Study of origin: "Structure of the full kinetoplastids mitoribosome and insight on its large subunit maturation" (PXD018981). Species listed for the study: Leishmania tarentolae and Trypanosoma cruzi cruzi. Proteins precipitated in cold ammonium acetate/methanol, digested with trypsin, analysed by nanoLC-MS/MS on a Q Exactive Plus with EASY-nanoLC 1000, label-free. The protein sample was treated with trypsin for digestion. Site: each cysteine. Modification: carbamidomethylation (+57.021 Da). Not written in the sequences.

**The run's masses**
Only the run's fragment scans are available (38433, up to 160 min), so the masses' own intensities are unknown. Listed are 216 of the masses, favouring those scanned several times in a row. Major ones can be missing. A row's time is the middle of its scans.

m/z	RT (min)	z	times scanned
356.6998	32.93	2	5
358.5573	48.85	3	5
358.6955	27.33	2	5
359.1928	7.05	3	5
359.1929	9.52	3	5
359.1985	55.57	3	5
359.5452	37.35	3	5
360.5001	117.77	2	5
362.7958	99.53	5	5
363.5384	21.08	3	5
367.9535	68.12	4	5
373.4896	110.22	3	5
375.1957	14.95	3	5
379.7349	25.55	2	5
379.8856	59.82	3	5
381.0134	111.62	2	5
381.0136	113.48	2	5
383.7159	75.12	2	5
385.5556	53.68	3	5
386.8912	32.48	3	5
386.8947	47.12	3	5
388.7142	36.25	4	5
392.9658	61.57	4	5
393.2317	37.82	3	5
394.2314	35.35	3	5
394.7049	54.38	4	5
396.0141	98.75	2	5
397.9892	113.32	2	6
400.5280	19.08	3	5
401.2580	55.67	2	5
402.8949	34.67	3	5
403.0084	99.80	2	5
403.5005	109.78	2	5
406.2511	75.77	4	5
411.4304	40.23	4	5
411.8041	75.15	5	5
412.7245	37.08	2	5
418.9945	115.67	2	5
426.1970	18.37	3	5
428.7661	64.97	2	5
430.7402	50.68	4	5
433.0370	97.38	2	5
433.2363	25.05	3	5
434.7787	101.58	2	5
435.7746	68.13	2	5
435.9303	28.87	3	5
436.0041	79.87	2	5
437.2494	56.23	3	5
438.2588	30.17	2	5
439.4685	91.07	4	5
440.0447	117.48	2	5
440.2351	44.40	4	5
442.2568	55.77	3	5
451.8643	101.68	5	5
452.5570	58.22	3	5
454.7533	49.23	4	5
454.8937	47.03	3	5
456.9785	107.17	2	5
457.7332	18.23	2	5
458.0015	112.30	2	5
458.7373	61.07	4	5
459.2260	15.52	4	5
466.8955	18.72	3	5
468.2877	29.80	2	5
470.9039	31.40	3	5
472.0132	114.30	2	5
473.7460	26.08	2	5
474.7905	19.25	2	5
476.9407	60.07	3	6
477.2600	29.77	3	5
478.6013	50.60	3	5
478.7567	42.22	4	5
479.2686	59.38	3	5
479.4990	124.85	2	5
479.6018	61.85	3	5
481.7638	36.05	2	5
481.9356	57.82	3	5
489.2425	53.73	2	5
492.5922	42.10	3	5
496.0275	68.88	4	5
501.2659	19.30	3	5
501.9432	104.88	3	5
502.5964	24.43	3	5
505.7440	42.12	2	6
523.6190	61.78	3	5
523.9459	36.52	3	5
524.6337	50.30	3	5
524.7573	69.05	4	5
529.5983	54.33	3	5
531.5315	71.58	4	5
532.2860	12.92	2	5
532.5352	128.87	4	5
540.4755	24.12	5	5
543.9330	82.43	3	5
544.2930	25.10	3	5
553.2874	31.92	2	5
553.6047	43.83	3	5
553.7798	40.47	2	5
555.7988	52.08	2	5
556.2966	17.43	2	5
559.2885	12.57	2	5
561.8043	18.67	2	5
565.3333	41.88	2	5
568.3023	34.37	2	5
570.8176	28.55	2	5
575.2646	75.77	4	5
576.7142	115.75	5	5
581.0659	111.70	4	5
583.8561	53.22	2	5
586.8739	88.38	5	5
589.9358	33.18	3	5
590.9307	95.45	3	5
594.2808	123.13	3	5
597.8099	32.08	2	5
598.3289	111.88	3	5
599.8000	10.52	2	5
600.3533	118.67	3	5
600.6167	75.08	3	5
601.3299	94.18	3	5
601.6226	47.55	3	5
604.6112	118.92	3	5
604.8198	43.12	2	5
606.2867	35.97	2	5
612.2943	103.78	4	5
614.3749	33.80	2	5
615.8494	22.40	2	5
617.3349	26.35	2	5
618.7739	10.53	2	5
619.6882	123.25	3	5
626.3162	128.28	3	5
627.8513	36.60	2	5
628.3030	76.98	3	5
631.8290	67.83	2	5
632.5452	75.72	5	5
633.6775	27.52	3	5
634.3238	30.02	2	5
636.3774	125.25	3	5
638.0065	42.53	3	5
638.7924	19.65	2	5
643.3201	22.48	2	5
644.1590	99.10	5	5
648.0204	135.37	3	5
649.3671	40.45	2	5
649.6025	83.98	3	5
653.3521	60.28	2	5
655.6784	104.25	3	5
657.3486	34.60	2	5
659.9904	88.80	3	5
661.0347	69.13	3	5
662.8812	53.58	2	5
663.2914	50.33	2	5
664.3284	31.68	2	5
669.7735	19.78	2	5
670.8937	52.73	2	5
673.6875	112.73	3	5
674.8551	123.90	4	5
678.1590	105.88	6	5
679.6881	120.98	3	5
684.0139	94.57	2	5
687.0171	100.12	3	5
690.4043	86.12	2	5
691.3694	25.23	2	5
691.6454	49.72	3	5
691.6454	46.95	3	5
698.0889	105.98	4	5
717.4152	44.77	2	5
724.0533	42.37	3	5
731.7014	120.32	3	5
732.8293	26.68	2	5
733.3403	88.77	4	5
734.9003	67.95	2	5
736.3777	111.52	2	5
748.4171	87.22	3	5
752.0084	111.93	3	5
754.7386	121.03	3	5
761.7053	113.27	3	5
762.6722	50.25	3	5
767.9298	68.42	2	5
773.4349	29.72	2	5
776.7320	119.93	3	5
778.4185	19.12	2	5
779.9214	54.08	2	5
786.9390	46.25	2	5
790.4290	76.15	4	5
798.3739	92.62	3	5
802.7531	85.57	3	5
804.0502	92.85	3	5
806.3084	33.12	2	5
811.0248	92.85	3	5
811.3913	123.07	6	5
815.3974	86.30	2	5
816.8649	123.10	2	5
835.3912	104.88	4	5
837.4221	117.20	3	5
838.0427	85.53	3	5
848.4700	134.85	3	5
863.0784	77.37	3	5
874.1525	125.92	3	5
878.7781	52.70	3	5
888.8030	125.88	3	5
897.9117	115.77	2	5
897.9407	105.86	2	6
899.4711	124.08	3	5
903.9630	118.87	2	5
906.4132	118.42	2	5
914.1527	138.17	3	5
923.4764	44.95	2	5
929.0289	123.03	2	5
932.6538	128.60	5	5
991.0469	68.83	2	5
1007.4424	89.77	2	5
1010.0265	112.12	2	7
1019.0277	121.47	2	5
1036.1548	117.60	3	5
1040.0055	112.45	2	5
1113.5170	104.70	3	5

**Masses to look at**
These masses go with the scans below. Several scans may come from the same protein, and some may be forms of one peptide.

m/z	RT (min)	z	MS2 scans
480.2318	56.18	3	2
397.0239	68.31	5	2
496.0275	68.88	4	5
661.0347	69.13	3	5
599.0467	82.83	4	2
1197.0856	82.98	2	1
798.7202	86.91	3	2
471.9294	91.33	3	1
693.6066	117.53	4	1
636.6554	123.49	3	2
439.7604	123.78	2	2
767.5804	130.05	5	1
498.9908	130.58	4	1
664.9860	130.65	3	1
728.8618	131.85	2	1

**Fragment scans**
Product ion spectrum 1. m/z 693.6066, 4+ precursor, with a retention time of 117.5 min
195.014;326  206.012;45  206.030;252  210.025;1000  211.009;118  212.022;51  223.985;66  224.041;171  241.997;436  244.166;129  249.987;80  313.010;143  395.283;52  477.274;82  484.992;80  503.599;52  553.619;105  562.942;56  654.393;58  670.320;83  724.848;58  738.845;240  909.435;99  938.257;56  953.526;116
What each peak is: y(2) at 244.166, y(9) at 953.526, y(9) 2+ at 477.274, b(10) 2+ at 670.320, b(11) 2+ at 738.845, b(13) 3+ at 562.942, b(14) 2+ at 909.435
Best hit: IRDMHREWSQHPLMPVLGDVEPK isolated at M+1
Conf.: 60%
From: Uncharacterized protein (ECC02_008684, A0A7J6XWW2, Trypanosoma cruzi), if the peptide is right

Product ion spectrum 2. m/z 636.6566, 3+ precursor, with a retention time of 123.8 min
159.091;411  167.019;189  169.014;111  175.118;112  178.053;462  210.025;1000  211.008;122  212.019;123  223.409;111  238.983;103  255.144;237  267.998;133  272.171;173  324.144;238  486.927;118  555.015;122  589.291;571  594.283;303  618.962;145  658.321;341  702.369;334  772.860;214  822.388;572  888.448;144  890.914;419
What each peak is: y(1) at 175.118, y(2) at 272.171, y(4) at 589.291, y(5) at 702.369, y(6) at 888.448, b(2) at 324.144, y(2)-NH3 at 255.144, W immonium at 159.091
Best hit: WHKANTPANWLWMPR
Conf.: 90%
From: Uncharacterized protein (ECC02_008684, A0A7J6XWW2, Trypanosoma cruzi)

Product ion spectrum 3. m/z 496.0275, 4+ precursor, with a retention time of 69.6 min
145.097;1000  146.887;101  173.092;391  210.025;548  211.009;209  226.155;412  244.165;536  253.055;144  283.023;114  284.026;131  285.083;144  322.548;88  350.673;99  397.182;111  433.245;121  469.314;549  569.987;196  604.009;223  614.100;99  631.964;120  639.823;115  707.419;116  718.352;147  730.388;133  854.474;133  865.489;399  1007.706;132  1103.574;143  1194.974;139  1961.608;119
What each peak is: y(2) at 244.165, y(4) at 469.314, y(6) at 707.419, y(8) at 865.489, y(8) 2+ at 433.245, y(15) 2+ at 854.474, y(15) 3+ at 569.987, b(2) at 173.092, y(2)-H2O at 226.155, a(2) at 145.097, internal GTTH at 397.182, internal PERFSI at 730.388
Best hit: TATPERFSILGTTHPKPK
Conf.: 90%
From: Uncharacterized protein (ECC02_008684, A0A7J6XWW2, Trypanosoma cruzi)

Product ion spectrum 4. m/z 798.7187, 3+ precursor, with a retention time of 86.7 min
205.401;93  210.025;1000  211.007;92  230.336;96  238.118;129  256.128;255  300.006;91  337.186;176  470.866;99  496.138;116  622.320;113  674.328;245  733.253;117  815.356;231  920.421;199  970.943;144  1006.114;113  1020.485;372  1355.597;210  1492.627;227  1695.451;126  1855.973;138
What each peak is: y(5) at 674.328, y(11) at 1355.597, y(12) at 1492.627, y(13) 2+ at 815.356, y(15) 2+ at 920.421, y(16) 2+ at 970.943, y(17) 2+ at 1020.485, b(3) at 256.128, b(3)-H2O at 238.118, b(4)-H2O at 337.186
Best hit: GPTVVTPLHHTN(+0.98)SSQYPESWR
Conf.: 75%
Also possible: GPTVVTPLHHTNSSQ(+0.98)YPESWR (confidence 10%)
From: Uncharacterized protein (ECC02_008684, A0A7J6XWW2, Trypanosoma cruzi)

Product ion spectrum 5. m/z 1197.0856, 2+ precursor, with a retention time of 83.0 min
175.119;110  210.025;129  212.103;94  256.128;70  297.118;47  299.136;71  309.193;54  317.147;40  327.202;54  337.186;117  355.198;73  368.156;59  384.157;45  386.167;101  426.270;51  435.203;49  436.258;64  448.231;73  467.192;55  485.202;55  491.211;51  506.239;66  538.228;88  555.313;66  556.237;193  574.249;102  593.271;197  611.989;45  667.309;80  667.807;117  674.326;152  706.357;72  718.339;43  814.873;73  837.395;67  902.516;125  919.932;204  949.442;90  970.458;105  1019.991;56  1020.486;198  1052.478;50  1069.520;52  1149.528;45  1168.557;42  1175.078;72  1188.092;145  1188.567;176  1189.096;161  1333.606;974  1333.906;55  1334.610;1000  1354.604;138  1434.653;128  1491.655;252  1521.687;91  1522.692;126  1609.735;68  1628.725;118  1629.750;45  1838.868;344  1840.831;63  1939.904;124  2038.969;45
What each peak is: y(1) at 175.119, y(3) at 448.231, y(5) at 674.326, y(6) at 837.395, y(8) at 1052.478, y(11) at 1354.604, y(12) at 1491.655, y(13) at 1628.725, y(13) 2+ at 814.873, y(15) at 1838.868, y(15) 2+ at 919.932, y(16) at 1939.904, y(16) 2+ at 970.458, y(17) at 2038.969, y(17) 2+ at 1019.991, y(18) 2+ at 1069.520, b(3) at 256.128, b(4) at 355.198, b(6) at 555.313, b(9) at 902.516, b(4)-H2O at 337.186, b(5)-H2O at 436.258, b(14)-NH3 2+ at 706.357, a(4) at 327.202, parent-H2O 2+ at 1188.092, parent-NH3 2+ at 1188.567
Best hit: GPTVVTPLHHTNSSQYPESWR
Conf.: 99%
From: Uncharacterized protein (ECC02_008684, A0A7J6XWW2, Trypanosoma cruzi)

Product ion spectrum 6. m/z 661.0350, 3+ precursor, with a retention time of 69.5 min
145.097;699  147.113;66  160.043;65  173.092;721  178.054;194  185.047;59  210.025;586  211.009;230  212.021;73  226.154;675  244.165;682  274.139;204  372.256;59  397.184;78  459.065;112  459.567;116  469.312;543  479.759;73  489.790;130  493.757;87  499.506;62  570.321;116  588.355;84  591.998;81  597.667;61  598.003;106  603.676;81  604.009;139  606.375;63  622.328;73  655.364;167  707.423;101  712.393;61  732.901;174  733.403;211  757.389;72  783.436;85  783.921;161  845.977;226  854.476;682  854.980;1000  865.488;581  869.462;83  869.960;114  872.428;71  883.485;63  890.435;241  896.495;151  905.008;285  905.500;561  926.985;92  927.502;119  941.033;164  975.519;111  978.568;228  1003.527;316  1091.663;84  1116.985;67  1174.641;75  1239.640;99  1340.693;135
Same neutral mass as scan 3, at another charge and at about the same time. Shared peaks include scan 3's b(2), y(2), y(4), y(6), y(8) and y(15) 2+.
What each peak is: y(1) at 147.113, y(2) at 244.165, y(3) at 372.256, y(4) at 469.312, y(5) at 606.375, y(6) at 707.423, y(8) at 865.488, y(9) at 978.568, y(9) 2+ at 489.790, y(10) at 1091.663, y(15) 2+ at 854.476, y(16) 2+ at 905.008, b(2) at 173.092, b(3) at 274.139, b(8) at 890.435, b(9) at 1003.527, b(16) 2+ at 869.462, y(2)-H2O at 226.154, y(15)-NH3 2+ at 845.977, y(16)-NH3 2+ at 896.495, b(8)-H2O at 872.428, b(9)-NH3 2+ at 493.757, a(2) at 145.097, a(9) at 975.519, parent-NH3 3+ at 655.364, internal GTTH at 397.184, y(15) 2+ 13C at 854.980, b(16) 2+ 13C at 869.960
Best hit: TATPERFSILGTTHPKPK
Conf.: 99%
From: Uncharacterized protein (ECC02_008684, A0A7J6XWW2, Trypanosoma cruzi)

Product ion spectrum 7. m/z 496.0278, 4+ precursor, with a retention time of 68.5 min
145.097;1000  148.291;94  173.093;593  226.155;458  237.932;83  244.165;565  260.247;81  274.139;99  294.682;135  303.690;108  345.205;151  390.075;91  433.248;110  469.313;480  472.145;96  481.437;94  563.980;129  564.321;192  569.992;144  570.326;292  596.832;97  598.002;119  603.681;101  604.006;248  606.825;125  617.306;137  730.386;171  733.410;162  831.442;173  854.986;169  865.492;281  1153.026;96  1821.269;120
Same neutral mass as scan 6, in a different charge state. Recurring here: scan 6's b(2), b(3), y(2), y(4) and y(8).
What each peak is: y(2) at 244.165, y(4) at 469.313, y(5) 2+ at 303.690, y(8) at 865.492, y(8) 2+ at 433.248, y(15) 3+ at 569.992, y(16) 3+ at 603.681, b(2) at 173.093, b(3) at 274.139, y(2)-H2O at 226.155, y(6)-H2O 2+ at 345.205, a(2) at 145.097, internal PERFS at 617.306, internal PERFSI at 730.386, y(15) 3+ 13C at 570.326
Best hit: TATPERFSILGTTHPKPK
Conf.: 90%
From: Uncharacterized protein (ECC02_008684, A0A7J6XWW2, Trypanosoma cruzi)

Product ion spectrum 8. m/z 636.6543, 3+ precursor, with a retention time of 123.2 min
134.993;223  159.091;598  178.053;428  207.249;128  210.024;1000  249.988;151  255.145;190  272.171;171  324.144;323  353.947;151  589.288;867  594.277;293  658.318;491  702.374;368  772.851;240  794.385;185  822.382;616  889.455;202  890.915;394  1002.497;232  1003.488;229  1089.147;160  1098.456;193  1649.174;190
The same precursor as scan 2. Recurring here: that scan's b(2), y(2), y(4) and y(5).
What each peak is: y(2) at 272.171, y(4) at 589.288, y(5) at 702.374, y(7) at 1002.497, b(2) at 324.144, y(2)-NH3 at 255.145, W immonium at 159.091
Best hit: WHKANTPANWLWMPR
Conf.: 90%
From: Uncharacterized protein (ECC02_008684, A0A7J6XWW2, Trypanosoma cruzi)

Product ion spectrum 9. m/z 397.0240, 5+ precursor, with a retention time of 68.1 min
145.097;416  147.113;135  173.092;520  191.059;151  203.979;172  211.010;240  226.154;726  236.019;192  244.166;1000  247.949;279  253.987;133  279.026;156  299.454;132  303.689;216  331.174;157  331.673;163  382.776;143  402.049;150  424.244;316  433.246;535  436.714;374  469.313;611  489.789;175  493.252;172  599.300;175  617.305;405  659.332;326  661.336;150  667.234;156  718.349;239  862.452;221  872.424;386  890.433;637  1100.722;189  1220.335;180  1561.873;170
Same neutral mass as scan 6, at another charge. The peaks in common include that scan's b(2), b(8), y(1), y(2), y(4) and y(9) 2+.
What each peak is: y(1) at 147.113, y(2) at 244.166, y(4) at 469.313, y(5) 2+ at 303.689, y(8) 2+ at 433.246, y(9) 2+ at 489.789, b(2) at 173.092, b(8) at 890.433, y(2)-H2O at 226.154, y(8)-H2O 2+ at 424.244, b(8)-H2O at 872.424, b(8)-H2O 2+ at 436.714, b(9)-H2O 2+ at 493.252, a(2) at 145.097, internal PERFS at 617.305
Best hit: TATPERFSILGTTHPKPK
Conf.: 90%
From: Uncharacterized protein (ECC02_008684, A0A7J6XWW2, Trypanosoma cruzi)

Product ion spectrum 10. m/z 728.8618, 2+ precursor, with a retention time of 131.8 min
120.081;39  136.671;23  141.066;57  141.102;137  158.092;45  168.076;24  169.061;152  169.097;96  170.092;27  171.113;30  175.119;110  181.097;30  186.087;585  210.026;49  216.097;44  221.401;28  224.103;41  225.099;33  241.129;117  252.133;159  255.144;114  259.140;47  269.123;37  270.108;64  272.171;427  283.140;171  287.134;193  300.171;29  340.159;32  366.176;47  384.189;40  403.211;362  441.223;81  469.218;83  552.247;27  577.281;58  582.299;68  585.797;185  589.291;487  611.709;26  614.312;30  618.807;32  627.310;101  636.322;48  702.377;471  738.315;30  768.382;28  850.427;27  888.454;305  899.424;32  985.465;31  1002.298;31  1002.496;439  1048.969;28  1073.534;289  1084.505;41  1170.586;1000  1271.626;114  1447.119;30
Compared with scan 8, the neutral mass is about 451.23 Da lighter. Shared peaks include scan 8's y(2), y(4), y(5) and y(7).
What each peak is: y(1) at 175.119, y(2) at 272.171, y(3) at 403.211, y(4) at 589.291, y(5) at 702.377, y(6) at 888.454, y(7) at 1002.496, y(8) at 1073.534, y(9) at 1170.586, y(9) 2+ at 585.797, y(10) at 1271.626, y(10) 2+ at 636.322, b(2) at 186.087, b(3) at 287.134, b(4) at 384.189, y(2)-NH3 at 255.144, y(7)-NH3 at 985.465, y(9)-NH3 2+ at 577.281, y(10)-H2O 2+ at 627.310, b(2)-H2O at 168.076, b(2)-NH3 at 169.061, b(3)-H2O at 269.123, b(3)-NH3 at 270.108, b(4)-H2O at 366.176, b(7)-NH3 at 738.315, b(8)-H2O at 850.427, a(2) at 158.092, a(3) at 259.140, internal PA-CO at 141.102, internal PA at 169.097, internal NT at 216.097, internal PAN at 283.140, internal WL at 300.171, internal PANW at 469.218, internal PANWL at 582.299, internal PANWLW at 768.382
Best hit: ANTPANWLWMPR
Conf.: 99%
From: Uncharacterized protein (ECC02_008684, A0A7J6XWW2, Trypanosoma cruzi)

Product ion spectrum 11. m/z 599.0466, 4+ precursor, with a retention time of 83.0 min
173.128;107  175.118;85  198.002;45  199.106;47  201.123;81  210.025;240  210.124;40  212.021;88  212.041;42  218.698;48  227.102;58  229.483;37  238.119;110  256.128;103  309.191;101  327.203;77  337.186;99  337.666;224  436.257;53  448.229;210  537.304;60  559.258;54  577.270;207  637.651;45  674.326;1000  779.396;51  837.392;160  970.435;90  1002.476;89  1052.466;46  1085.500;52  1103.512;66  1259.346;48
Same neutral mass as scan 5, in a different charge state and at about the same time. The peaks in common include scan 5's b(3), y(1), y(3), y(5), y(6) and y(8).
What each peak is: y(1) at 175.118, y(3) at 448.229, y(4) at 577.270, y(5) at 674.326, y(5) 2+ at 337.666, y(6) at 837.392, y(8) at 1052.466, b(3) at 256.128, y(4)-H2O at 559.258, b(3)-H2O at 238.119, b(4)-H2O at 337.186, b(5)-H2O at 436.257, b(6)-H2O at 537.304, internal TV-CO at 173.128, internal PT at 199.106, internal TV at 201.123, internal PE at 227.102
Best hit: GPTVVTPLHHTNSSQYPESWR
Conf.: 90%
From: Uncharacterized protein (ECC02_008684, A0A7J6XWW2, Trypanosoma cruzi)

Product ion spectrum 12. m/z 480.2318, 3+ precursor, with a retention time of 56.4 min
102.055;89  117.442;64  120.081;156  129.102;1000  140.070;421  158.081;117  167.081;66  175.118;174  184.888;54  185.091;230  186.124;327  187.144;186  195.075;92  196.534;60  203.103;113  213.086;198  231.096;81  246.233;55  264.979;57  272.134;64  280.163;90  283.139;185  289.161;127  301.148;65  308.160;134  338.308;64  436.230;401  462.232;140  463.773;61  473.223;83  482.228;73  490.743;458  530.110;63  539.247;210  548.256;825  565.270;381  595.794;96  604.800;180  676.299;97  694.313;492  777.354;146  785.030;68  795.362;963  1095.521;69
What each peak is: y(1) at 175.118, y(2) at 289.161, y(3) at 436.230, y(4) at 565.270, y(4) 2+ at 283.139, y(5) at 694.313, y(6) at 795.362, y(7) 2+ at 462.232, y(8) 2+ at 490.743, y(9) 2+ at 548.256, y(10) 2+ at 604.800, b(2) at 231.096, y(2)-NH3 at 272.134, y(5)-H2O at 676.299, y(6)-H2O at 777.354, y(8)-NH3 2+ at 482.228, y(9)-H2O 2+ at 539.247, y(10)-H2O 2+ at 595.794, b(2)-H2O at 213.086, a(1) at 102.055, a(2) at 203.103, internal GK at 186.124, internal DGK at 301.148, F immonium at 120.081
Best hit: ETLDGKTEEFNR
Conf.: 99%
From: Uncharacterized protein (ECC02_008684, A0A7J6XWW2, Trypanosoma cruzi)

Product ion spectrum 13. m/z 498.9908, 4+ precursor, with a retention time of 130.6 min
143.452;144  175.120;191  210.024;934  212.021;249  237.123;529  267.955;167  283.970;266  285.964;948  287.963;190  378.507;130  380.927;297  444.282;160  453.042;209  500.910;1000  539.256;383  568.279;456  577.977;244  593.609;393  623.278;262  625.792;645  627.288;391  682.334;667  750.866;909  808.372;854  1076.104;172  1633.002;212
What each peak is: y(1) at 175.120, y(4) at 623.278, y(8) 2+ at 568.279, y(9) 2+ at 625.792, y(10) 2+ at 682.334, y(11) 2+ at 750.866, y(11) 3+ at 500.910, y(12) 2+ at 808.372, y(12) 3+ at 539.256, y(13) 3+ at 593.609, y(14) 3+ at 627.288
Best hit: LTYDHLDQLRDWMMR
Conf.: 99%
From: Uncharacterized protein (ECC02_008684, A0A7J6XWW2, Trypanosoma cruzi)

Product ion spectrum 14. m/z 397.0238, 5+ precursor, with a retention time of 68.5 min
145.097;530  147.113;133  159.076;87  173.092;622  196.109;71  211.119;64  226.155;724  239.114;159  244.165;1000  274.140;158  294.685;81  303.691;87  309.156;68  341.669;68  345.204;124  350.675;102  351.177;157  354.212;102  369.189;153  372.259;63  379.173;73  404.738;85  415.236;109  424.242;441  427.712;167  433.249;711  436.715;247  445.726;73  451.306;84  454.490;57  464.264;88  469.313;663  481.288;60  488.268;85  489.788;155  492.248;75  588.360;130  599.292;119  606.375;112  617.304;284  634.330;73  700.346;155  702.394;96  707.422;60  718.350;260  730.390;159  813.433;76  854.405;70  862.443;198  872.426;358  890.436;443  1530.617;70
The same neutral mass as scan 7, at another charge and at about the same time. The peaks in common include that scan's b(2), b(3), y(2), y(4), y(5) 2+ and y(8) 2+.
What each peak is: y(1) at 147.113, y(2) at 244.165, y(3) at 372.259, y(4) at 469.313, y(5) at 606.375, y(5) 2+ at 303.691, y(6) at 707.422, y(6) 2+ at 354.212, y(7) 2+ at 404.738, y(8) 2+ at 433.249, y(9) 2+ at 489.788, b(2) at 173.092, b(3) at 274.140, b(8) at 890.436, b(8) 2+ at 445.726, y(2)-H2O at 226.155, y(4)-H2O at 451.306, y(6)-H2O 2+ at 345.204, y(8)-H2O 2+ at 424.242, b(8)-H2O at 872.426, b(8)-H2O 2+ at 436.715, a(2) at 145.097, a(8) at 862.443, internal GT at 159.076, internal TH-CO at 211.119, internal TH at 239.114, internal THPK at 464.264, internal PERFS at 617.304, internal PERFSI at 730.390
Best hit: TATPERFSILGTTHPKPK
Conf.: 99%
From: Uncharacterized protein (ECC02_008684, A0A7J6XWW2, Trypanosoma cruzi)

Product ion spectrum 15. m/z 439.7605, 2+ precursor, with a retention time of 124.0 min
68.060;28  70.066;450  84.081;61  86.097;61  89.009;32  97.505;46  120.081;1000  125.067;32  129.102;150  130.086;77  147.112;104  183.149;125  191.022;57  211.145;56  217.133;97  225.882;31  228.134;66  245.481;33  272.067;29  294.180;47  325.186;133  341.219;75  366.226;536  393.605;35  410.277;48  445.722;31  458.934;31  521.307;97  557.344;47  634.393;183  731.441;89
What each peak is: y(1) at 147.112, y(2) at 294.180, y(4) at 521.307, y(5) at 634.393, y(6) at 731.441, y(6) 2+ at 366.226, y(1)-H2O at 129.102, y(1)-NH3 at 130.086, a(2) at 217.133, internal PL-CO at 183.149, internal PL at 211.145, internal LN at 228.134, internal PLN at 325.186, internal LNL at 341.219, P immonium at 70.066, K-NH3 immonium at 84.081, L/I immonium at 86.097, F immonium at 120.081
Best hit: FPLNLFK
Conf.: 99%
From: Uncharacterized protein (ECC02_008684, A0A7J6XWW2, Trypanosoma cruzi)

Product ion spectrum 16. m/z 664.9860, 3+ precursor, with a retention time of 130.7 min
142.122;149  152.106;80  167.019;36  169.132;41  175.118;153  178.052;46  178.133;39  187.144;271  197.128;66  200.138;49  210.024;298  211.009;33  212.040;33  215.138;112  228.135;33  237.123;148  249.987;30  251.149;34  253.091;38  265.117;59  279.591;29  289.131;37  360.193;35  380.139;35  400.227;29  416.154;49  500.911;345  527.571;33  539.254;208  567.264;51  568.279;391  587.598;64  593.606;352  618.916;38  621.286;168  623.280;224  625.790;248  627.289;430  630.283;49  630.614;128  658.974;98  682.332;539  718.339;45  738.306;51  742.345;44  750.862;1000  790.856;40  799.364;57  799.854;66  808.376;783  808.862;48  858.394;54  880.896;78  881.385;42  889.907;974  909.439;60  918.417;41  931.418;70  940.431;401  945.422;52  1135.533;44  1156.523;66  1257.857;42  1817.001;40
The same neutral mass as scan 13, at another charge and at about the same time. Shared peaks include that scan's y(8) 2+, y(9) 2+, y(10) 2+, y(11) 2+, y(12) 2+, y(12) 3+, y(13) 3+ and y(14) 3+.
What each peak is: y(1) at 175.118, y(4) at 623.280, y(5) at 738.306, y(8) at 1135.533, y(8) 2+ at 568.279, y(9) 2+ at 625.790, y(10) 2+ at 682.332, y(11) 2+ at 750.862, y(12) 2+ at 808.376, y(12) 3+ at 539.254, y(13) 2+ at 889.907, y(13) 3+ at 593.606, y(14) 2+ at 940.431, y(14) 3+ at 627.289, b(2) at 215.138, b(5) at 630.283, b(7) at 858.394, y(2)-NH3 at 289.131, y(11)-NH3 2+ at 742.345, y(12)-H2O 2+ at 799.364, y(12)-NH3 2+ at 799.854, y(13)-H2O 2+ at 880.896, y(13)-NH3 2+ at 881.385, y(14)-H2O 2+ at 931.418, b(2)-H2O at 197.128, b(3)-H2O at 360.193, a(2) at 187.144, parent-H2O 3+ at 658.974, internal TY-CO at 237.123, internal HL at 251.149, internal DH at 253.091, internal TY at 265.117, internal YDH at 416.154
Best hit: LTYDHLDQLRDWMMR
Conf.: 99%
From: Uncharacterized protein (ECC02_008684, A0A7J6XWW2, Trypanosoma cruzi)

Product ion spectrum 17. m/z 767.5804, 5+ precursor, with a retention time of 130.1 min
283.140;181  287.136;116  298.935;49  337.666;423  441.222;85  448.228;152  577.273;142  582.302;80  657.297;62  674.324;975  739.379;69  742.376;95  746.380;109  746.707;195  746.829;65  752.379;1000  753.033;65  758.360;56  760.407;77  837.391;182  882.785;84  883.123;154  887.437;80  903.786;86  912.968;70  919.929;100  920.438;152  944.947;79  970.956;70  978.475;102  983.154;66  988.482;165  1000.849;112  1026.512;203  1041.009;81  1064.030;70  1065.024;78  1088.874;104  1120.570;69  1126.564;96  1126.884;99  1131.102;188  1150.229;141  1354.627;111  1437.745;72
What each peak is: y(3) at 448.228, y(4) at 577.273, y(5) at 674.324, y(5) 2+ at 337.666, y(6) at 837.391, y(15) 2+ at 919.929, y(23) 3+ at 882.785, y(25) 3+ at 988.482, b(3) at 287.136, y(5)-NH3 at 657.297, internal PAN at 283.140, internal PANWL at 582.302, y(23) 3+ 13C at 883.123, y(15) 2+ 13C at 920.438
Best hit: ANTPANWLWMPRGPTVVTPLHHTNSSQYPESWR isolated at M+3
Conf.: 70%
Also possible: ANTPANWLWMPRGPTVVTPLHHTN(+0.98)SSQYPESWR isolated at M+2 (confidence 15%)
From: Uncharacterized protein (ECC02_008684, A0A7J6XWW2, Trypanosoma cruzi)

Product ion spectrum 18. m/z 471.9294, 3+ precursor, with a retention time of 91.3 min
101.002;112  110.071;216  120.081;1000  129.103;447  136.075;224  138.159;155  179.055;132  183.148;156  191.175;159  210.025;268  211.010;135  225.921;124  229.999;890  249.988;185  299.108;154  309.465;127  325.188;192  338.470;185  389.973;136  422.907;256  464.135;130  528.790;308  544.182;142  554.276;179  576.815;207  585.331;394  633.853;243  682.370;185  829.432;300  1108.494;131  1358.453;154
Compared with scan 15, the neutral mass is about 535.26 Da heavier. Moved by the same mass, divided by the ion's charge: scan 15's y(1) to 682.370 (y(5) here), y(2) to 829.432 (y(6) here), y(6) 2+ to 633.853 (y(10) 2+ here).
What each peak is: y(4) at 554.276, y(5) at 682.370, y(6) at 829.432, y(8) 2+ at 528.790, y(10) 2+ at 633.853, y(10) 3+ at 422.907, b(5) at 585.331, y(9)-NH3 2+ at 576.815, H immonium at 110.071, F immonium at 120.081
Best hit: FPLNLFKQNHR
Conf.: 99%
From: Uncharacterized protein (ECC02_008684, A0A7J6XWW2, Trypanosoma cruzi)

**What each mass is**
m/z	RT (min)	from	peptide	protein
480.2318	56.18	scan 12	ETLDGKTEEFNR	Uncharacterized protein (A0A7J6XWW2)
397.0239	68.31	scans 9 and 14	TATPERFSILGTTHPKPK	Uncharacterized protein (A0A7J6XWW2)
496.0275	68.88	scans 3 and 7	TATPERFSILGTTHPKPK	Uncharacterized protein (A0A7J6XWW2)
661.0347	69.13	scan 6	TATPERFSILGTTHPKPK	Uncharacterized protein (A0A7J6XWW2)
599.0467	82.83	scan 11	GPTVVTPLHHTNSSQYPESWR	Uncharacterized protein (A0A7J6XWW2)
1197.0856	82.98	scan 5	GPTVVTPLHHTNSSQYPESWR	Uncharacterized protein (A0A7J6XWW2)
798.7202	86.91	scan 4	GPTVVTPLHHTN(+0.98)SSQYPESWR (site uncertain)	Uncharacterized protein (A0A7J6XWW2)
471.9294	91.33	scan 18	FPLNLFKQNHR	Uncharacterized protein (A0A7J6XWW2)
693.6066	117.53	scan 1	IRDMHREWSQHPLMPVLGDVEPK isolated at M+1 (uncertain)	Uncharacterized protein (A0A7J6XWW2), if the peptide is right
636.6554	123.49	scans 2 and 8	WHKANTPANWLWMPR	Uncharacterized protein (A0A7J6XWW2)
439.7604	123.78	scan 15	FPLNLFK	Uncharacterized protein (A0A7J6XWW2)
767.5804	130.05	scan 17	ANTPANWLWMPRGPTVVTPLHHTNSSQYPESWR isolated at M+3 (uncertain)	Uncharacterized protein (A0A7J6XWW2)
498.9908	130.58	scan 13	LTYDHLDQLRDWMMR	Uncharacterized protein (A0A7J6XWW2)
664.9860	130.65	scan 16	LTYDHLDQLRDWMMR	Uncharacterized protein (A0A7J6XWW2)
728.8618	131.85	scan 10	ANTPANWLWMPR	Uncharacterized protein (A0A7J6XWW2)

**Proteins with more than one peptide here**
- Scans 2, 3, 4, 5, 6, 7, 8, 9, 10, 11, 12, 13, 14, 15, 16, 17 and 18: 9 peptides of Uncharacterized protein (ECC02_008684, A0A7J6XWW2, Trypanosoma cruzi). These scans cover residues 59-76, 111-137, 161-171 and 180-215 of its 222 residues. Scan 1 may belong here too.